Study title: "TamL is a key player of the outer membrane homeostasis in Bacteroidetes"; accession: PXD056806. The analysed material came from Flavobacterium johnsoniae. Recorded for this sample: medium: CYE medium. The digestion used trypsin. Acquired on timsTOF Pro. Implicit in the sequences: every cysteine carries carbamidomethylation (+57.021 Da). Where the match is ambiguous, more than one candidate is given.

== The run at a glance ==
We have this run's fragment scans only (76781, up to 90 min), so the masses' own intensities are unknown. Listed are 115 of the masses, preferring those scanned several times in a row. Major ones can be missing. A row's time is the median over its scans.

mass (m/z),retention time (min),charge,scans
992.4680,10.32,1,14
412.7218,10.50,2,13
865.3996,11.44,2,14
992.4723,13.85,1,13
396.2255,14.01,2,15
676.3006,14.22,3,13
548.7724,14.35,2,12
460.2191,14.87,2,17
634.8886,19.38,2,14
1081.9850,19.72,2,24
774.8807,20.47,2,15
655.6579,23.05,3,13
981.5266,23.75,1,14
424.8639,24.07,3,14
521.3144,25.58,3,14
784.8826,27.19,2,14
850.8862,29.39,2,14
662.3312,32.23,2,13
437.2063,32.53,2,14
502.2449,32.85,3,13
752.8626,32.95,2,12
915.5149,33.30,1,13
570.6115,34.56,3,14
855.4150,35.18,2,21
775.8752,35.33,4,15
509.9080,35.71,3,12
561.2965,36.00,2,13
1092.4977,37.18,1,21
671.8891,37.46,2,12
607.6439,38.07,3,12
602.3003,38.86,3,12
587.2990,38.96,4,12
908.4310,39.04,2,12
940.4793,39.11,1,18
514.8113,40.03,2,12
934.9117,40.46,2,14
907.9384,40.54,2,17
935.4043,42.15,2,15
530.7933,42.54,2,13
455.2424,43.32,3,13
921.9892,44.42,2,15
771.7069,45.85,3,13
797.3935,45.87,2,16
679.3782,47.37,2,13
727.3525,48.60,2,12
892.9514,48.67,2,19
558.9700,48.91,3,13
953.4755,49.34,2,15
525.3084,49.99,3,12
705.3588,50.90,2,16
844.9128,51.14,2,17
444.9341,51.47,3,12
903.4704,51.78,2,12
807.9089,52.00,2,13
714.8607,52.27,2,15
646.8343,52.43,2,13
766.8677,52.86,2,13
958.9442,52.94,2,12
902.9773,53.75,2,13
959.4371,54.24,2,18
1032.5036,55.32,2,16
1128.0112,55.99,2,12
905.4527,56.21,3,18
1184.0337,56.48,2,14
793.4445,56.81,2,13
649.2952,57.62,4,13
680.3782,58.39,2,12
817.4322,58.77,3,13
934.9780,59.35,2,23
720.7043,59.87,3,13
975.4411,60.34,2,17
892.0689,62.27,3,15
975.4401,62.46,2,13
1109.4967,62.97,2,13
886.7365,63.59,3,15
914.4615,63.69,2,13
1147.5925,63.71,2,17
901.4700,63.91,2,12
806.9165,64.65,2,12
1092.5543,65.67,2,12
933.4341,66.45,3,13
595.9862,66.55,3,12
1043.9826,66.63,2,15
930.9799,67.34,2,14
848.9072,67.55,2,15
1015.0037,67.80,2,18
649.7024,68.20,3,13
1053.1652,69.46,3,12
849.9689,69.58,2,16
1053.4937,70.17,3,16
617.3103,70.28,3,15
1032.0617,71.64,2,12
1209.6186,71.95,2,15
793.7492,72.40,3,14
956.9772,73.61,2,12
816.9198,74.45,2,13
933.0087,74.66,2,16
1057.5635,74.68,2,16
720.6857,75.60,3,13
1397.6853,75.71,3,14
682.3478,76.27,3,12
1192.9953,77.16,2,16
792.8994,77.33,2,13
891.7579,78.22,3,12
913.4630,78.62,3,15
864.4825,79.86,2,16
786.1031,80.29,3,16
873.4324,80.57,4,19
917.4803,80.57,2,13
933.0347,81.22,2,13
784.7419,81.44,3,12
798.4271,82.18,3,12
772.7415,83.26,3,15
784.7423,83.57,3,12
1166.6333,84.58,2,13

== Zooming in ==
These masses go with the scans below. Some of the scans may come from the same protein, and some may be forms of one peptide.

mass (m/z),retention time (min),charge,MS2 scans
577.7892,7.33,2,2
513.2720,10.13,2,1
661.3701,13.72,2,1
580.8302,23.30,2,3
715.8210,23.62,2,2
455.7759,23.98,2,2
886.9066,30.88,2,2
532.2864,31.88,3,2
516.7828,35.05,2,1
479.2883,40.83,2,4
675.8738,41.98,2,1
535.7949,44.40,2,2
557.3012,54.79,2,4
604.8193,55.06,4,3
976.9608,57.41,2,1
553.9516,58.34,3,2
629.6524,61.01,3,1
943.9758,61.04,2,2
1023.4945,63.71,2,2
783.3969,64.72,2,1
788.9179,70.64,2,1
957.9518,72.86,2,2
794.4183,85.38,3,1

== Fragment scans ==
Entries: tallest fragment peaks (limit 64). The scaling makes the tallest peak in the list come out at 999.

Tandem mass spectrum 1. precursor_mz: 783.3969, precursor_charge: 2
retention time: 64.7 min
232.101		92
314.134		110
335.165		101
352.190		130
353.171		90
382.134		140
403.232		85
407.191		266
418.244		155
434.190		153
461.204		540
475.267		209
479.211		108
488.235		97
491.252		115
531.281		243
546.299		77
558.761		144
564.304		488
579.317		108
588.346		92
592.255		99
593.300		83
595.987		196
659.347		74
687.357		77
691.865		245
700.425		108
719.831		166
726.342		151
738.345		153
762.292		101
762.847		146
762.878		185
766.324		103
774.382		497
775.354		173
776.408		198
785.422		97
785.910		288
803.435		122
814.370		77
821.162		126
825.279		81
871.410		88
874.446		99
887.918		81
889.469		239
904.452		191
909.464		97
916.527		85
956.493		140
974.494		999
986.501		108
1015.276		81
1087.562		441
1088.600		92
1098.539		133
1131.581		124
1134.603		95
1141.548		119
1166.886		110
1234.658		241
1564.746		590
Interpretation: TETFISLDQQIDR
How sure: confident
Source protein: Lrp/AsnC family transcriptional regulator, regulator for asnA, asnC and gidA (SAMN05444388_11179, A0A1M5TD19)
Matched peaks: b3-H2O 314.13 | y3 403.23 | b4-H2O 461.20 | b4 479.21 | ETFI internal 491.25 | y4 531.28 | y5 659.35 | y6 774.38 | y8-H2O 956.49 | y8 974.49 | y9 1087.56 | y10 1234.66

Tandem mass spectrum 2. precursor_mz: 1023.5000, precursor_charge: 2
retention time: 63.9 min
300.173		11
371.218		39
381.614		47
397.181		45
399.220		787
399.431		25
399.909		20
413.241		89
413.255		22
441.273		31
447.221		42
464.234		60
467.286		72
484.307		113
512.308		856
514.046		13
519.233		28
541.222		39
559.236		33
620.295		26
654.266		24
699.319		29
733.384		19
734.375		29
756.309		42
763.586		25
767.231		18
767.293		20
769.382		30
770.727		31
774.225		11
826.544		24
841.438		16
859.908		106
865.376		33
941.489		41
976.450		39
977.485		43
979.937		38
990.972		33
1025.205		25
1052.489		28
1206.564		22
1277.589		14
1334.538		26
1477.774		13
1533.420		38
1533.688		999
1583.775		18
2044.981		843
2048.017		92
Interpretation: not identified

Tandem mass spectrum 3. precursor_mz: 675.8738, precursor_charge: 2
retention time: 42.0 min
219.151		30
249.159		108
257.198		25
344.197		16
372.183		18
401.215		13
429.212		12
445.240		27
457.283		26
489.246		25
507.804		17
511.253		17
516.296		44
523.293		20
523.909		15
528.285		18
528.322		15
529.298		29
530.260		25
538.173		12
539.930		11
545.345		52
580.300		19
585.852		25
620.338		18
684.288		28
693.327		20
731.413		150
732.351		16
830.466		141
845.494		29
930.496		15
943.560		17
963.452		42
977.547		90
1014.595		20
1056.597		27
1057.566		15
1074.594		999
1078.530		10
Interpretation: IYPFVGENGVKK
How sure: probable
Source protein: Organic solvent tolerance protein OstA-like protein (Fjoh_4586, A5FB33)
Matched peaks: a2 249.16 | y2-H2O 257.20 | PFV internal 344.20 | y5-NH3 528.32 | y10-NH3++ 529.30 | PFVGE internal 530.26 | y5 545.35 | b5 620.34 | y7 731.41 | y8 830.47 | y9 977.55 | y10-H2O 1056.60 | y10-NH3 1057.57 | y10 1074.59

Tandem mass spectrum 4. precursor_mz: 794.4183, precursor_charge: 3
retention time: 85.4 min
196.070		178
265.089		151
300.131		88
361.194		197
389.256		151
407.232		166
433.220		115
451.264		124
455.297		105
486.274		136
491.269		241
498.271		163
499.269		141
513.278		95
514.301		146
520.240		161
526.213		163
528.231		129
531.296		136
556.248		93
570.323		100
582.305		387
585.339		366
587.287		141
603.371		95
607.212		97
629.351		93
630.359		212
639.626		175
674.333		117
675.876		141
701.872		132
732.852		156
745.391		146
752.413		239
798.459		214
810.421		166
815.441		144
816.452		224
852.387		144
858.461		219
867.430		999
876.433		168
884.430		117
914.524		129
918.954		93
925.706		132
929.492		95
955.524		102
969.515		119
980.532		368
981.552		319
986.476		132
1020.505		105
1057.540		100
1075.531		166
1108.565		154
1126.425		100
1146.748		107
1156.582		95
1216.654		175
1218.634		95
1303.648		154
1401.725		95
Interpretation: VVAFNVDPLFNNAIDGLMYIR
How sure: confident
Source protein: Phospholipid/glycerol acyltransferase (Fjoh_0833, A5FLQ1)
Matched peaks: NNA internal 300.13 | y3 451.26 | b5-H2O 513.28 | b5 531.30 | y4 582.31 | b6 630.36 | b7 745.39 | y6 752.41 | y14-NH3++ 810.42 | y7 867.43 | y15++ 876.43 | b9 955.52 | y8 980.53 | b11 1216.65 | b13 1401.73

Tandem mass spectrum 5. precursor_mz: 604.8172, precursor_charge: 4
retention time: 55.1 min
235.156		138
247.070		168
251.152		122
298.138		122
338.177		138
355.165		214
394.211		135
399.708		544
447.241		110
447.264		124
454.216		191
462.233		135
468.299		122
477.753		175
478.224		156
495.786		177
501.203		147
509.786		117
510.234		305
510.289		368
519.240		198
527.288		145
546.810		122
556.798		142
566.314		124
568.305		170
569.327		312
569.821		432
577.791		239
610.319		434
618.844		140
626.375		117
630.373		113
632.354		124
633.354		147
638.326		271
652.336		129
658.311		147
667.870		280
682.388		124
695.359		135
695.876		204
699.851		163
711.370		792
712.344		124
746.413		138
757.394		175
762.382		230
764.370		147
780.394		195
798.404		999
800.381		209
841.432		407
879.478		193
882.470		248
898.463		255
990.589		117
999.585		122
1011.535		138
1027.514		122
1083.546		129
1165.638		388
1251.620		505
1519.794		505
Interpretation: HLSDGKPLGIFPAGEVSTYKDGK
How sure: confident
Source protein: Phospholipid/glycerol acyltransferase (Fjoh_0833, A5FLQ1)
Matched peaks: b2 251.15 | b3 338.18 | PAGE internal 355.17 | y7++ 399.71 | y4 447.26 | b10++ 509.79 | b5 510.23 | y11++ 577.79 | y5 610.32 | b6 638.33 | b14++ 695.88 | y13++ 699.85 | y6 711.37 | b22+++ 757.39 | y7-H2O 780.39 | y7 798.40 | y16++ 841.43 | y10 1083.55 | b11 1165.64 | y12 1251.62 | b15 1519.79

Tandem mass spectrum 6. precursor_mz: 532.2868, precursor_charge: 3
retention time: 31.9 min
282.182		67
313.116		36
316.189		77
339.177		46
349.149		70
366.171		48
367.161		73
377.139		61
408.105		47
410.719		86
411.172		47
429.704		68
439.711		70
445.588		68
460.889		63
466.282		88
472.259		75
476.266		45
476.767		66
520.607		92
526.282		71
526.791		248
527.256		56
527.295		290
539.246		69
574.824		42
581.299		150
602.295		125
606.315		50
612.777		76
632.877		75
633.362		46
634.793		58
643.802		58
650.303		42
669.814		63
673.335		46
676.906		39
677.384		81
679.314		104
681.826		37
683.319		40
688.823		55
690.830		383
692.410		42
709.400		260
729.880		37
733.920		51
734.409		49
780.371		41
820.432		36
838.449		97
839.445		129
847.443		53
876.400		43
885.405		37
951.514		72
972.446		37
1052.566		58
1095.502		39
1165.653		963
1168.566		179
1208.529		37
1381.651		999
Interpretation: ENSVITLEKDYKR
How sure: confident
Source protein: N-acetylmuramoyl-L-alanine amidase (SAMN05444388_10255, A0A1M6XRN2)
Matched peaks: b3-H2O 313.12 | y6-H2O++ 410.72 | y3 466.28 | y7++ 476.27 | precursor-H2O+++ 526.28 | y8++ 526.79 | y8++ 13C 527.30 | y9-NH3++ 574.82 | y4 581.30 | y10++ 632.88 | y5 709.40 | y6-H2O 820.43 | y6 838.45 | y7 951.51 | y8 1052.57 | y9 1165.65

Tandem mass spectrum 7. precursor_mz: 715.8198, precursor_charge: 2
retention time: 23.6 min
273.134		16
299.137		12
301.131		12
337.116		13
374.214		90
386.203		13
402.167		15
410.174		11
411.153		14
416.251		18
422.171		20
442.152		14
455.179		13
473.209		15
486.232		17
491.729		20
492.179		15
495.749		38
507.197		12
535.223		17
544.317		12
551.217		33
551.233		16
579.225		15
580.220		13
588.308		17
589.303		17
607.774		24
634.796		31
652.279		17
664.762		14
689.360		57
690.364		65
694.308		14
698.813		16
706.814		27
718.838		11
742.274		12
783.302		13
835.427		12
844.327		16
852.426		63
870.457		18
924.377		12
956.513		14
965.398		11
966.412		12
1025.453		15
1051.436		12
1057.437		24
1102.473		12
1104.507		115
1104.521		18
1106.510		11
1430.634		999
Interpretation: YYDHYTVDAAGR
How sure: probable
Source protein: Organic solvent tolerance protein OstA-like protein (Fjoh_4586, A5FB33)
Matched peaks: a2 299.14 | y4 374.21 | b6++ 422.17 | y9-H2O++ 486.23 | b4 579.23 | y6 588.31 | y7 689.36 | precursor-H2O++ 706.81 | b5 742.27 | y8 852.43 | b7-H2O 924.38 | b8 1057.44 | y10 1104.51 | precursor 1430.63

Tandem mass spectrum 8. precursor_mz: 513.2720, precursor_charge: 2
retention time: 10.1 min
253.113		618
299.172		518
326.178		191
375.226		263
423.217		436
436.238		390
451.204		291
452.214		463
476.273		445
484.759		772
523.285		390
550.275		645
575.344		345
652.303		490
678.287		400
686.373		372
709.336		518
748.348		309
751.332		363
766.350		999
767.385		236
Interpretation: GGHAQVTDLK
How sure: confident
Source protein: Ferritin (SAMN05444388_10861, A0A1M6PDM1)
Matched peaks: AQV internal 299.17 | y3 375.23 | b5 451.20 | y4 476.27 | y9++ 484.76 | b6 550.28 | y5 575.34 | y6-NH3 686.37 | b8-H2O 748.35 | b8 766.35

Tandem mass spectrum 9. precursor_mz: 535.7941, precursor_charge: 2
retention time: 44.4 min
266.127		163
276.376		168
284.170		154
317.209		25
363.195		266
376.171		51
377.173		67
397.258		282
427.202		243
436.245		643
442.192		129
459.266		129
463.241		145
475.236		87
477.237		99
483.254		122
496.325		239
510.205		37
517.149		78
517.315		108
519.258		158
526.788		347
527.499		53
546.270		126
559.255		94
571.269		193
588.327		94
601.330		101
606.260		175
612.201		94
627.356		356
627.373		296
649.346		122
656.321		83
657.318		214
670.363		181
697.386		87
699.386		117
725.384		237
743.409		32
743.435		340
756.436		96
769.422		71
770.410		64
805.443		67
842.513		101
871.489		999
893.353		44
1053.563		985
Interpretation: QAPFMVLHK
How sure: confident
Source protein: N-acetylmuramoyl-L-alanine amidase (SAMN05444388_10255, A0A1M6XRN2)
Matched peaks: y2 284.17 | PFM internal 376.17 | y3 397.26 | b4-NH3 427.20 | y7++ 436.25 | PFMV internal 475.24 | y4 496.33 | precursor-H2O++ 526.79 | PFMVL internal 588.33 | y5 627.37 | b6-H2O 656.32 | b6-NH3 657.32 | PFMVLH internal 725.38 | b7-H2O 769.42 | y7 871.49

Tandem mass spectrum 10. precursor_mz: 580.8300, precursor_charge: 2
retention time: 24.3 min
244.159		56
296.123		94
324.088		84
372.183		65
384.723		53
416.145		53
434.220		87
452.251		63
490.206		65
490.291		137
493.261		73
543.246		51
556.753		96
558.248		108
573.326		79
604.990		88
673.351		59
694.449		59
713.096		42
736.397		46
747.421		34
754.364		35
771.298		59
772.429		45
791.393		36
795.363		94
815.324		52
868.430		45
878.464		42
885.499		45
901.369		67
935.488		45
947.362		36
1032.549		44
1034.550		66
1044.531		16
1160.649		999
Interpretation: KENSVITLEK
How sure: probable
Source protein: N-acetylmuramoyl-L-alanine amidase (SAMN05444388_10255, A0A1M6XRN2)
Matched peaks: b3 372.18 | y8++ 452.25 | y4 490.29 | b7 772.43 | b8 885.50 | y9 1032.55 | precursor 1160.65

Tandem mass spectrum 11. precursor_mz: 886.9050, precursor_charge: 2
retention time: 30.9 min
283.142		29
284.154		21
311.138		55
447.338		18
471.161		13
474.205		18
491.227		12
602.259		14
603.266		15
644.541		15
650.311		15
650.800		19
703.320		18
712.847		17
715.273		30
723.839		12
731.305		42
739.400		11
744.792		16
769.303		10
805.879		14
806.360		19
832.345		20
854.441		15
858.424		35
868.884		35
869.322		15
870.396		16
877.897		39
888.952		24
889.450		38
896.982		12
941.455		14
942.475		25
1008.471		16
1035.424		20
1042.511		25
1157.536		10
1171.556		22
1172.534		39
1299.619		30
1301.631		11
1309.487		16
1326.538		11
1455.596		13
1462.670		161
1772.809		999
Interpretation: YFYQETSDYETAKK
How sure: confident
Source protein: N-acetylmuramoyl-L-alanine amidase (SAMN05444388_10255, A0A1M6XRN2)
Matched peaks: a2 283.14 | b2 311.14 | b3 474.21 | b4 602.26 | y11++ 650.31 | b5 731.31 | y6 739.40 | b6 832.35 | y7 854.44 | precursor-H2O++ 877.90 | y8 941.46 | y9 1042.51 | y10 1171.56 | y11 1299.62 | b10-NH3 1309.49 | b10 1326.54 | y12 1462.67 | precursor 1772.81

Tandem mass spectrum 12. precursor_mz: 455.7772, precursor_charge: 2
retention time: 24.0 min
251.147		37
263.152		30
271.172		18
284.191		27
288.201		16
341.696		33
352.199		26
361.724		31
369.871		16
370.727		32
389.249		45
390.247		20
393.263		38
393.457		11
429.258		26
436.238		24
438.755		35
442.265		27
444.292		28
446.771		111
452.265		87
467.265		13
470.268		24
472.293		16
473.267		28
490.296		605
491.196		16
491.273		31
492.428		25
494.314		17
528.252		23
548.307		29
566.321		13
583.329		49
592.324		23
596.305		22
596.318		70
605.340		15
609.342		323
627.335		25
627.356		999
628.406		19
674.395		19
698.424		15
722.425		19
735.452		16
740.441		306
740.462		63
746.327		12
Interpretation: GIIHTTLR
How sure: confident
Source protein: Phospholipid/glycerol acyltransferase (Fjoh_0833, A5FLQ1)
Matched peaks: y2-NH3 271.17 | y2 288.20 | IHT internal 352.20 | y6-H2O++ 361.72 | y6++ 370.73 | y3 389.25 | precursor-H2O++ 446.77 | y4-H2O 472.29 | y4-NH3 473.27 | y4 490.30 | b6-H2O 605.34 | y5-H2O 609.34 | y5 627.36 | y6-H2O 722.43 | y6 740.44

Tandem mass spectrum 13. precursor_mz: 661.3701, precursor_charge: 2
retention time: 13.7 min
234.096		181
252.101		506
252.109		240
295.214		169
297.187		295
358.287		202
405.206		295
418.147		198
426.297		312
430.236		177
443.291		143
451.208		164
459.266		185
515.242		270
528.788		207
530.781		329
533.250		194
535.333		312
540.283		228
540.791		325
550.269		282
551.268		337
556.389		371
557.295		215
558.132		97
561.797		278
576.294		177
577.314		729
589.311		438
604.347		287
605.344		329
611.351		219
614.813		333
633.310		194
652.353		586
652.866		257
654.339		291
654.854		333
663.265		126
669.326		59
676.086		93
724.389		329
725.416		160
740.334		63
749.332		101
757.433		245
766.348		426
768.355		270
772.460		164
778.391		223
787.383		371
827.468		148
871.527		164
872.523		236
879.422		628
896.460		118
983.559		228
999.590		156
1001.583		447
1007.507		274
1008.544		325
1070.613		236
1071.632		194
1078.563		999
Compared with scan 8, this peptide measures about 296.20 Da heavier. Shared peaks include that scan's b5, b6 and b8. Shifted by that mass: that scan's y4 to 772.46 (y7 here), y5 to 871.53 (y8 here).
Interpretation: GGHAQVTDLKAPK
How sure: confident
Source protein: Ferritin (SAMN05444388_10861, A0A1M6PDM1)
Matched peaks: b3-H2O 234.10 | b3 252.11 | y4 443.29 | b5 451.21 | b11-H2O++ 530.78 | b6-NH3 533.25 | b6 550.27 | y5 556.39 | y11++ 604.35 | b7-H2O 633.31 | precursor-H2O++ 652.35 | b8-NH3 749.33 | b8 766.35 | y7 772.46 | y8 871.53 | b9 879.42 | y9 999.59 | b10 1007.51 | y10 1070.61 | b11 1078.56

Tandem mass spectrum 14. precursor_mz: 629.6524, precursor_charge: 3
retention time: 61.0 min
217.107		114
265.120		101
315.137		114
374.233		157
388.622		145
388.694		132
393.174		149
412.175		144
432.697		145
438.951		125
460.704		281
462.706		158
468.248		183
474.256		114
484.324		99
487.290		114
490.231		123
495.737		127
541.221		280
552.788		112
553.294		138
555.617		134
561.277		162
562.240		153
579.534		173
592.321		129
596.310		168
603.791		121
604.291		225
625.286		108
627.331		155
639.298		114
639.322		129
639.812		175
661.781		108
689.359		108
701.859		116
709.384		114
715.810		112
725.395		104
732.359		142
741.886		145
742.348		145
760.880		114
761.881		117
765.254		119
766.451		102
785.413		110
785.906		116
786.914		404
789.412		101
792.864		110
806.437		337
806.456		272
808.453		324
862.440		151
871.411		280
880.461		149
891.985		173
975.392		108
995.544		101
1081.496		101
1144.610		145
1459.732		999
Interpretation: DAQIGMQHSIPISTNFK
How sure: probable
Source protein: Organic solvent tolerance protein OstA-like protein (Fjoh_4586, A5FB33)
Matched peaks: y5 596.31 | y11-H2O++ 627.33 | y12++ 701.86 | y6 709.38 | y14++ 786.91 | y7-NH3 789.41 | y7 806.44 | b10 1081.50 | y13 1459.73

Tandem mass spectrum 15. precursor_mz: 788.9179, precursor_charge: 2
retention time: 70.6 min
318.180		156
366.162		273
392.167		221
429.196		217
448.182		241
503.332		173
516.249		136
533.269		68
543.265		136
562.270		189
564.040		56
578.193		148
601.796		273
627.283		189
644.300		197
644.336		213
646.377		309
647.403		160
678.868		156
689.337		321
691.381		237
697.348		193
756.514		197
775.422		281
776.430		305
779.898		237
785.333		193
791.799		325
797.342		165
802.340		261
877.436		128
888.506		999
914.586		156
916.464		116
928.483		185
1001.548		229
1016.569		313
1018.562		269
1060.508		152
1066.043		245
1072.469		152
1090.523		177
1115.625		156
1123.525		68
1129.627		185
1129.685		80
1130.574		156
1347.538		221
Interpretation: GFNELQIEGSEIIK
How sure: probable
Source protein: Phospholipid/glycerol acyltransferase domain-containing protein (SAMN05444388_105142, A0A1M5NVM8)
Matched peaks: b4 448.18 | b5-H2O 543.27 | y6 646.38 | b6 689.34 | y7 775.42 | precursor-H2O++ 779.90 | y8 888.51 | y9 1016.57 | y10 1129.63

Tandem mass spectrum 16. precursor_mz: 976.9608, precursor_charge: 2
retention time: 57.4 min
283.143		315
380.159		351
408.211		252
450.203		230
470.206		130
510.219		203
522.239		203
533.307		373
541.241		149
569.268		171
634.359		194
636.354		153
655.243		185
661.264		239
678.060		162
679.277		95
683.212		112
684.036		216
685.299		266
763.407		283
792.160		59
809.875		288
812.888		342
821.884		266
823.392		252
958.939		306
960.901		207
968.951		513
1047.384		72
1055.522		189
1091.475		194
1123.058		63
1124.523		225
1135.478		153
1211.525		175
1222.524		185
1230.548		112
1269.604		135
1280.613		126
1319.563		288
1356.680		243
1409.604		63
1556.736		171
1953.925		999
Interpretation: YFSAGASTNYQETWVTK
How sure: probable
Source protein: Organic solvent tolerance protein OstA-like protein (Fjoh_4586, A5FB33)
Matched peaks: a2 283.14 | b3-H2O 380.16 | y4 533.31 | y5 634.36 | y6 763.41 | y15-H2O++ 812.89 | y15++ 821.88 | y10 1269.60 | b12 1319.56

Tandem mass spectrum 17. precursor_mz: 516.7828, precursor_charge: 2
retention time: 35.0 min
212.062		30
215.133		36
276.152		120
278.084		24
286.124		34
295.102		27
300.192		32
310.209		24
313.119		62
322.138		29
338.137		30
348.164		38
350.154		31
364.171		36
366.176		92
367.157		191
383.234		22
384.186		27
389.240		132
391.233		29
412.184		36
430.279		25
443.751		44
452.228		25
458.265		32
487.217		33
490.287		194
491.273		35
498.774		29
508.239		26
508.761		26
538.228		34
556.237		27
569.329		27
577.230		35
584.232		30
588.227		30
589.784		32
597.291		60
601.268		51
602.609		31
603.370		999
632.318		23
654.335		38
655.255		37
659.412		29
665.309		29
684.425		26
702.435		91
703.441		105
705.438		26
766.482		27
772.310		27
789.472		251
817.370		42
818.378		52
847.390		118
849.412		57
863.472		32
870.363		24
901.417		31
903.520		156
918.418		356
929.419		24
Interpretation: ENSVITLEK
How sure: confident
Source protein: N-acetylmuramoyl-L-alanine amidase (SAMN05444388_10255, A0A1M6XRN2)
Matched peaks: y2 276.15 | SVI internal 300.19 | y3 389.24 | b4-H2O 412.18 | y8-NH3++ 443.75 | y4 490.29 | y5 603.37 | y6-H2O 684.43 | y6 702.44 | y7 789.47 | y8 903.52

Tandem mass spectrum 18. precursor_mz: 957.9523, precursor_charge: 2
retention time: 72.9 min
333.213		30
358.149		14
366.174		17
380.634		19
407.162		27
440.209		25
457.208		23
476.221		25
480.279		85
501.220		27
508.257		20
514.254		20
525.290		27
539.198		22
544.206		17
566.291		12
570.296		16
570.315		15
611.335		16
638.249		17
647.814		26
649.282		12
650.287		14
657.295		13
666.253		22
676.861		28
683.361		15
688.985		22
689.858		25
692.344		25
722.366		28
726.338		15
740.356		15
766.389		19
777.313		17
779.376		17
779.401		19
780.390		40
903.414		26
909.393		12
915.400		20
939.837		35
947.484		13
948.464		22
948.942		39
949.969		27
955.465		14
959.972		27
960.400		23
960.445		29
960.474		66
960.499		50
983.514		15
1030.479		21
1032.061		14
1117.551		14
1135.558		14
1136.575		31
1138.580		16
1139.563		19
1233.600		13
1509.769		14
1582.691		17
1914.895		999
Interpretation: EMFEELYNHELFVSK
How sure: probable
Source protein: Ferritin (SAMN05444388_10861, A0A1M6PDM1)
Matched peaks: y3 333.21 | y4 480.28 | a5 638.25 | b5 666.25 | y11++ 689.86 | precursor-H2O++ 948.94 | y9 1136.58 | b12 1582.69 | precursor 1914.90

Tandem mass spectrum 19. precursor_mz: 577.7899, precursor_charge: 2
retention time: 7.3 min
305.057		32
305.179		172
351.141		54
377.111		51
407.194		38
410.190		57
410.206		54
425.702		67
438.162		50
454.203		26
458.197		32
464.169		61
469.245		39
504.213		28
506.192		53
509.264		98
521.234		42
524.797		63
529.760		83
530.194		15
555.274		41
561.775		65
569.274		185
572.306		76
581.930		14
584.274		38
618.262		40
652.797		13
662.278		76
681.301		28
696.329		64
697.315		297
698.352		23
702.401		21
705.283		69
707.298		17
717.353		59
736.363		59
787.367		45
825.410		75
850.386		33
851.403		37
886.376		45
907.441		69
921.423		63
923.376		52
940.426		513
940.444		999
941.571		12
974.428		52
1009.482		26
Interpretation: TIDKNYDASK
How sure: confident
Source protein: Organic solvent tolerance protein OstA-like protein (Fjoh_4586, A5FB33)
Matched peaks: y3 305.18 | b7++ 425.70 | DKNY internal 521.23 | b5-NH3 555.27 | precursor-NH3++ 569.27 | b5 572.31 | y6 697.32 | b6-H2O 717.35 | y7 825.41 | b7 850.39 | b8 921.42 | y8 940.44

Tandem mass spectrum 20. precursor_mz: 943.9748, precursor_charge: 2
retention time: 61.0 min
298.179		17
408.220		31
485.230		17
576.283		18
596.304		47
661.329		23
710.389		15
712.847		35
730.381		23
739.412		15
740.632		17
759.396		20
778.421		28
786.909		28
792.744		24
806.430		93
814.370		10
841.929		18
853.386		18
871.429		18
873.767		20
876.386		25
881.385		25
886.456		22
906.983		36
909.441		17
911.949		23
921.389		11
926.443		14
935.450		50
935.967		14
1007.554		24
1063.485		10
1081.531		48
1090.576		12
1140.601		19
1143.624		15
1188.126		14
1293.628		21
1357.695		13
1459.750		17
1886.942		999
Same neutral mass as scan 14, in a different charge state and at about the same time. Recurring here: scan 14's y5, y7, y13 and y14++.
Interpretation: DAQIGMQHSIPISTNFK
How sure: confident
Source protein: Organic solvent tolerance protein OstA-like protein (Fjoh_4586, A5FB33)
Matched peaks: y3 408.22 | b5 485.23 | y5 596.30 | y13++ 730.38 | y14++ 786.91 | y7 806.43 | y15-H2O++ 841.93 | b8 881.39 | y16++ 886.46 | precursor-NH3++ 935.45 | b10-H2O 1063.49 | b10 1081.53 | y10 1143.62 | y13 1459.75 | precursor 1886.94

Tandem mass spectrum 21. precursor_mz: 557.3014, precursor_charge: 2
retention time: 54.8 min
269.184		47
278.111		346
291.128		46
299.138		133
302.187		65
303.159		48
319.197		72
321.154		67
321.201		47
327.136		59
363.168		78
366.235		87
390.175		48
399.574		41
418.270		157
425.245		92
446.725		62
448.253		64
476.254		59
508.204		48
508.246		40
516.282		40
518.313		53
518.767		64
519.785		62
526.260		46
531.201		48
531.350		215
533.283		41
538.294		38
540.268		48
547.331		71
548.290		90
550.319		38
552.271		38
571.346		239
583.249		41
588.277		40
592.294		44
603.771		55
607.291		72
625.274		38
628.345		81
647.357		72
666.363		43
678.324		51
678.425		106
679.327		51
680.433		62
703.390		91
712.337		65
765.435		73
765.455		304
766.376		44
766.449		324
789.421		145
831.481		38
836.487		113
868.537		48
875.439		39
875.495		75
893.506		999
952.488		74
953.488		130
Interpretation: GYGASFLVATK
How sure: confident
Source protein: N-acetylmuramoyl-L-alanine amidase (SAMN05444388_10255, A0A1M6XRN2)
Matched peaks: b3 278.11 | y3 319.20 | GASF internal 363.17 | y4 418.27 | y10-H2O++ 519.79 | y5 531.35 | precursor-H2O++ 548.29 | b6 583.25 | b7-H2O 678.32 | y6 678.43 | y7 765.46 | y8 836.49 | y9-H2O 875.50 | y9 893.51

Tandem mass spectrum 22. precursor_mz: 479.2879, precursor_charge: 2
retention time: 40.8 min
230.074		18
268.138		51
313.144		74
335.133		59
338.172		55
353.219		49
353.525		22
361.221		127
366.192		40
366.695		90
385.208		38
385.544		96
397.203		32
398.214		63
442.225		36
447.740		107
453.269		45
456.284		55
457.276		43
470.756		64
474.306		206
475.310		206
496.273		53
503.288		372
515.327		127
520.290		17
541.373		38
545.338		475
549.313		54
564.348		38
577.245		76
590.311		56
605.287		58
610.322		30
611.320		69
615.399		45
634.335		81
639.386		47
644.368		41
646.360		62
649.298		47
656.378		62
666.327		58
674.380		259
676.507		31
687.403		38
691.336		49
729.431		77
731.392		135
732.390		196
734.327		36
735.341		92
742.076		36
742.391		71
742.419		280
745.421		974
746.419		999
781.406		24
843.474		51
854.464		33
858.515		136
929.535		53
Interpretation: VIAEALVSR
How sure: confident
Source protein: DNA polymerase III gamma/tau subunits-like protein (Fjoh_0985, A5FL99)
Matched peaks: y3 361.22 | IAEA internal 385.21 | y4-H2O 456.28 | y4-NH3 457.28 | y4 474.31 | y5 545.34 | y6-H2O 656.38 | y6 674.38 | y7 745.42 | y8 858.52

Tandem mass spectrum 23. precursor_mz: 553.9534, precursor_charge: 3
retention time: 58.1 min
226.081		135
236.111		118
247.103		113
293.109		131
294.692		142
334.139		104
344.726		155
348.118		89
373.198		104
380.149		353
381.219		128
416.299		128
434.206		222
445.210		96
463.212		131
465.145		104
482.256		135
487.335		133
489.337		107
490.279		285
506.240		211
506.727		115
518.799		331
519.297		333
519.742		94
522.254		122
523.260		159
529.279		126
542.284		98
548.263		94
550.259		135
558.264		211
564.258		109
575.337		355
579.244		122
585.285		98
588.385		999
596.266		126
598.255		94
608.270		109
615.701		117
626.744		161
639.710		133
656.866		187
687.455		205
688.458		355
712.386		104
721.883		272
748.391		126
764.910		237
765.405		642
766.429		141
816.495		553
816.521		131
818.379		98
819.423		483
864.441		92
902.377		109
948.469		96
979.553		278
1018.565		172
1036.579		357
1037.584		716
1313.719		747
Interpretation: MSEYLGYEVTALKR
How sure: confident
Source protein: Pseudouridine synthase (Q8RIU2)
Matched peaks: y5++ 294.69 | b3 348.12 | y3 416.30 | y4 487.34 | y8++ 490.28 | y9++ 518.80 | y9++ 13C 519.30 | y10++ 575.34 | y5 588.39 | y11++ 656.87 | y6 687.46 | y12-H2O++ 712.39 | y13++ 764.91 | y7 816.50 | y8 979.55 | y9-H2O 1018.57 | y9 1036.58

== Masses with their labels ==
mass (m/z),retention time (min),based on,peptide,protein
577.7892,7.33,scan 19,TIDKNYDASK,Organic solvent tolerance protein OstA-like protein (A5FB33)
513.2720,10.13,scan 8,GGHAQVTDLK,Ferritin (A0A1M6PDM1)
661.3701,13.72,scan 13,GGHAQVTDLKAPK,Ferritin (A0A1M6PDM1)
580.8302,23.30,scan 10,KENSVITLEK,N-acetylmuramoyl-L-alanine amidase (A0A1M6XRN2)
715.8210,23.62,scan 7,YYDHYTVDAAGR,Organic solvent tolerance protein OstA-like protein (A5FB33)
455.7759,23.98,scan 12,GIIHTTLR,Phospholipid/glycerol acyltransferase (A5FLQ1)
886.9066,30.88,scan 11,YFYQETSDYETAKK,N-acetylmuramoyl-L-alanine amidase (A0A1M6XRN2)
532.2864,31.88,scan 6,ENSVITLEKDYKR,N-acetylmuramoyl-L-alanine amidase (A0A1M6XRN2)
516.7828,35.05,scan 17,ENSVITLEK,N-acetylmuramoyl-L-alanine amidase (A0A1M6XRN2)
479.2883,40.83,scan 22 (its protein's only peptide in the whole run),VIAEALVSR,DNA polymerase III gamma/tau subunits-like protein (A5FL99) (rests on one peptide)
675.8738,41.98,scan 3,IYPFVGENGVKK,Organic solvent tolerance protein OstA-like protein (A5FB33)
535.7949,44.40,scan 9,QAPFMVLHK,N-acetylmuramoyl-L-alanine amidase (A0A1M6XRN2)
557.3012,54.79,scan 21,GYGASFLVATK,N-acetylmuramoyl-L-alanine amidase (A0A1M6XRN2)
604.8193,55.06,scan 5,HLSDGKPLGIFPAGEVSTYKDGK,Phospholipid/glycerol acyltransferase (A5FLQ1)
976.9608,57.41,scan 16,YFSAGASTNYQETWVTK,Organic solvent tolerance protein OstA-like protein (A5FB33)
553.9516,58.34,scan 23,MSEYLGYEVTALKR,Pseudouridine synthase (Q8RIU2)
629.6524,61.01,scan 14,DAQIGMQHSIPISTNFK,Organic solvent tolerance protein OstA-like protein (A5FB33)
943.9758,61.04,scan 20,DAQIGMQHSIPISTNFK,Organic solvent tolerance protein OstA-like protein (A5FB33)
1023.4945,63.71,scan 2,unknown,-
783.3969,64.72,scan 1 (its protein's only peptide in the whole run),TETFISLDQQIDR,"Lrp/AsnC family transcriptional regulator, regulator for asnA, asnC and gidA (A0A1M5TD19) (rests on one peptide)"
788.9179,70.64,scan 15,GFNELQIEGSEIIK,Phospholipid/glycerol acyltransferase domain-containing protein (A0A1M5NVM8)
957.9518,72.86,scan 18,EMFEELYNHELFVSK,Ferritin (A0A1M6PDM1)
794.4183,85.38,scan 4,VVAFNVDPLFNNAIDGLMYIR,Phospholipid/glycerol acyltransferase (A5FLQ1)

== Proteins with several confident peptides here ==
- Scans 3, 7, 14, 16, 19 and 20: 5 peptides of Organic solvent tolerance protein OstA-like protein (Fjoh_4586, A5FB33). These scans cover residues 462-473, 506-522, 526-552 and 613-624 of its 922 residues.
- Scans 4, 5 and 12: 3 peptides of Phospholipid/glycerol acyltransferase (Fjoh_0833, A5FLQ1). These scans cover residues 151-173, 445-452 and 551-571 of its 600 residues.
- Scans 6, 9, 10, 11, 17 and 21: 6 peptides of N-acetylmuramoyl-L-alanine amidase (SAMN05444388_10255, A0A1M6XRN2). These scans cover residues 136-149, 201-209, 329-342 and 351-361 of its 373 residues.
- Scans 8, 13 and 18: 3 peptides of Ferritin (SAMN05444388_10861, A0A1M6PDM1). These scans cover residues 65-77 and 85-99 of its 172 residues.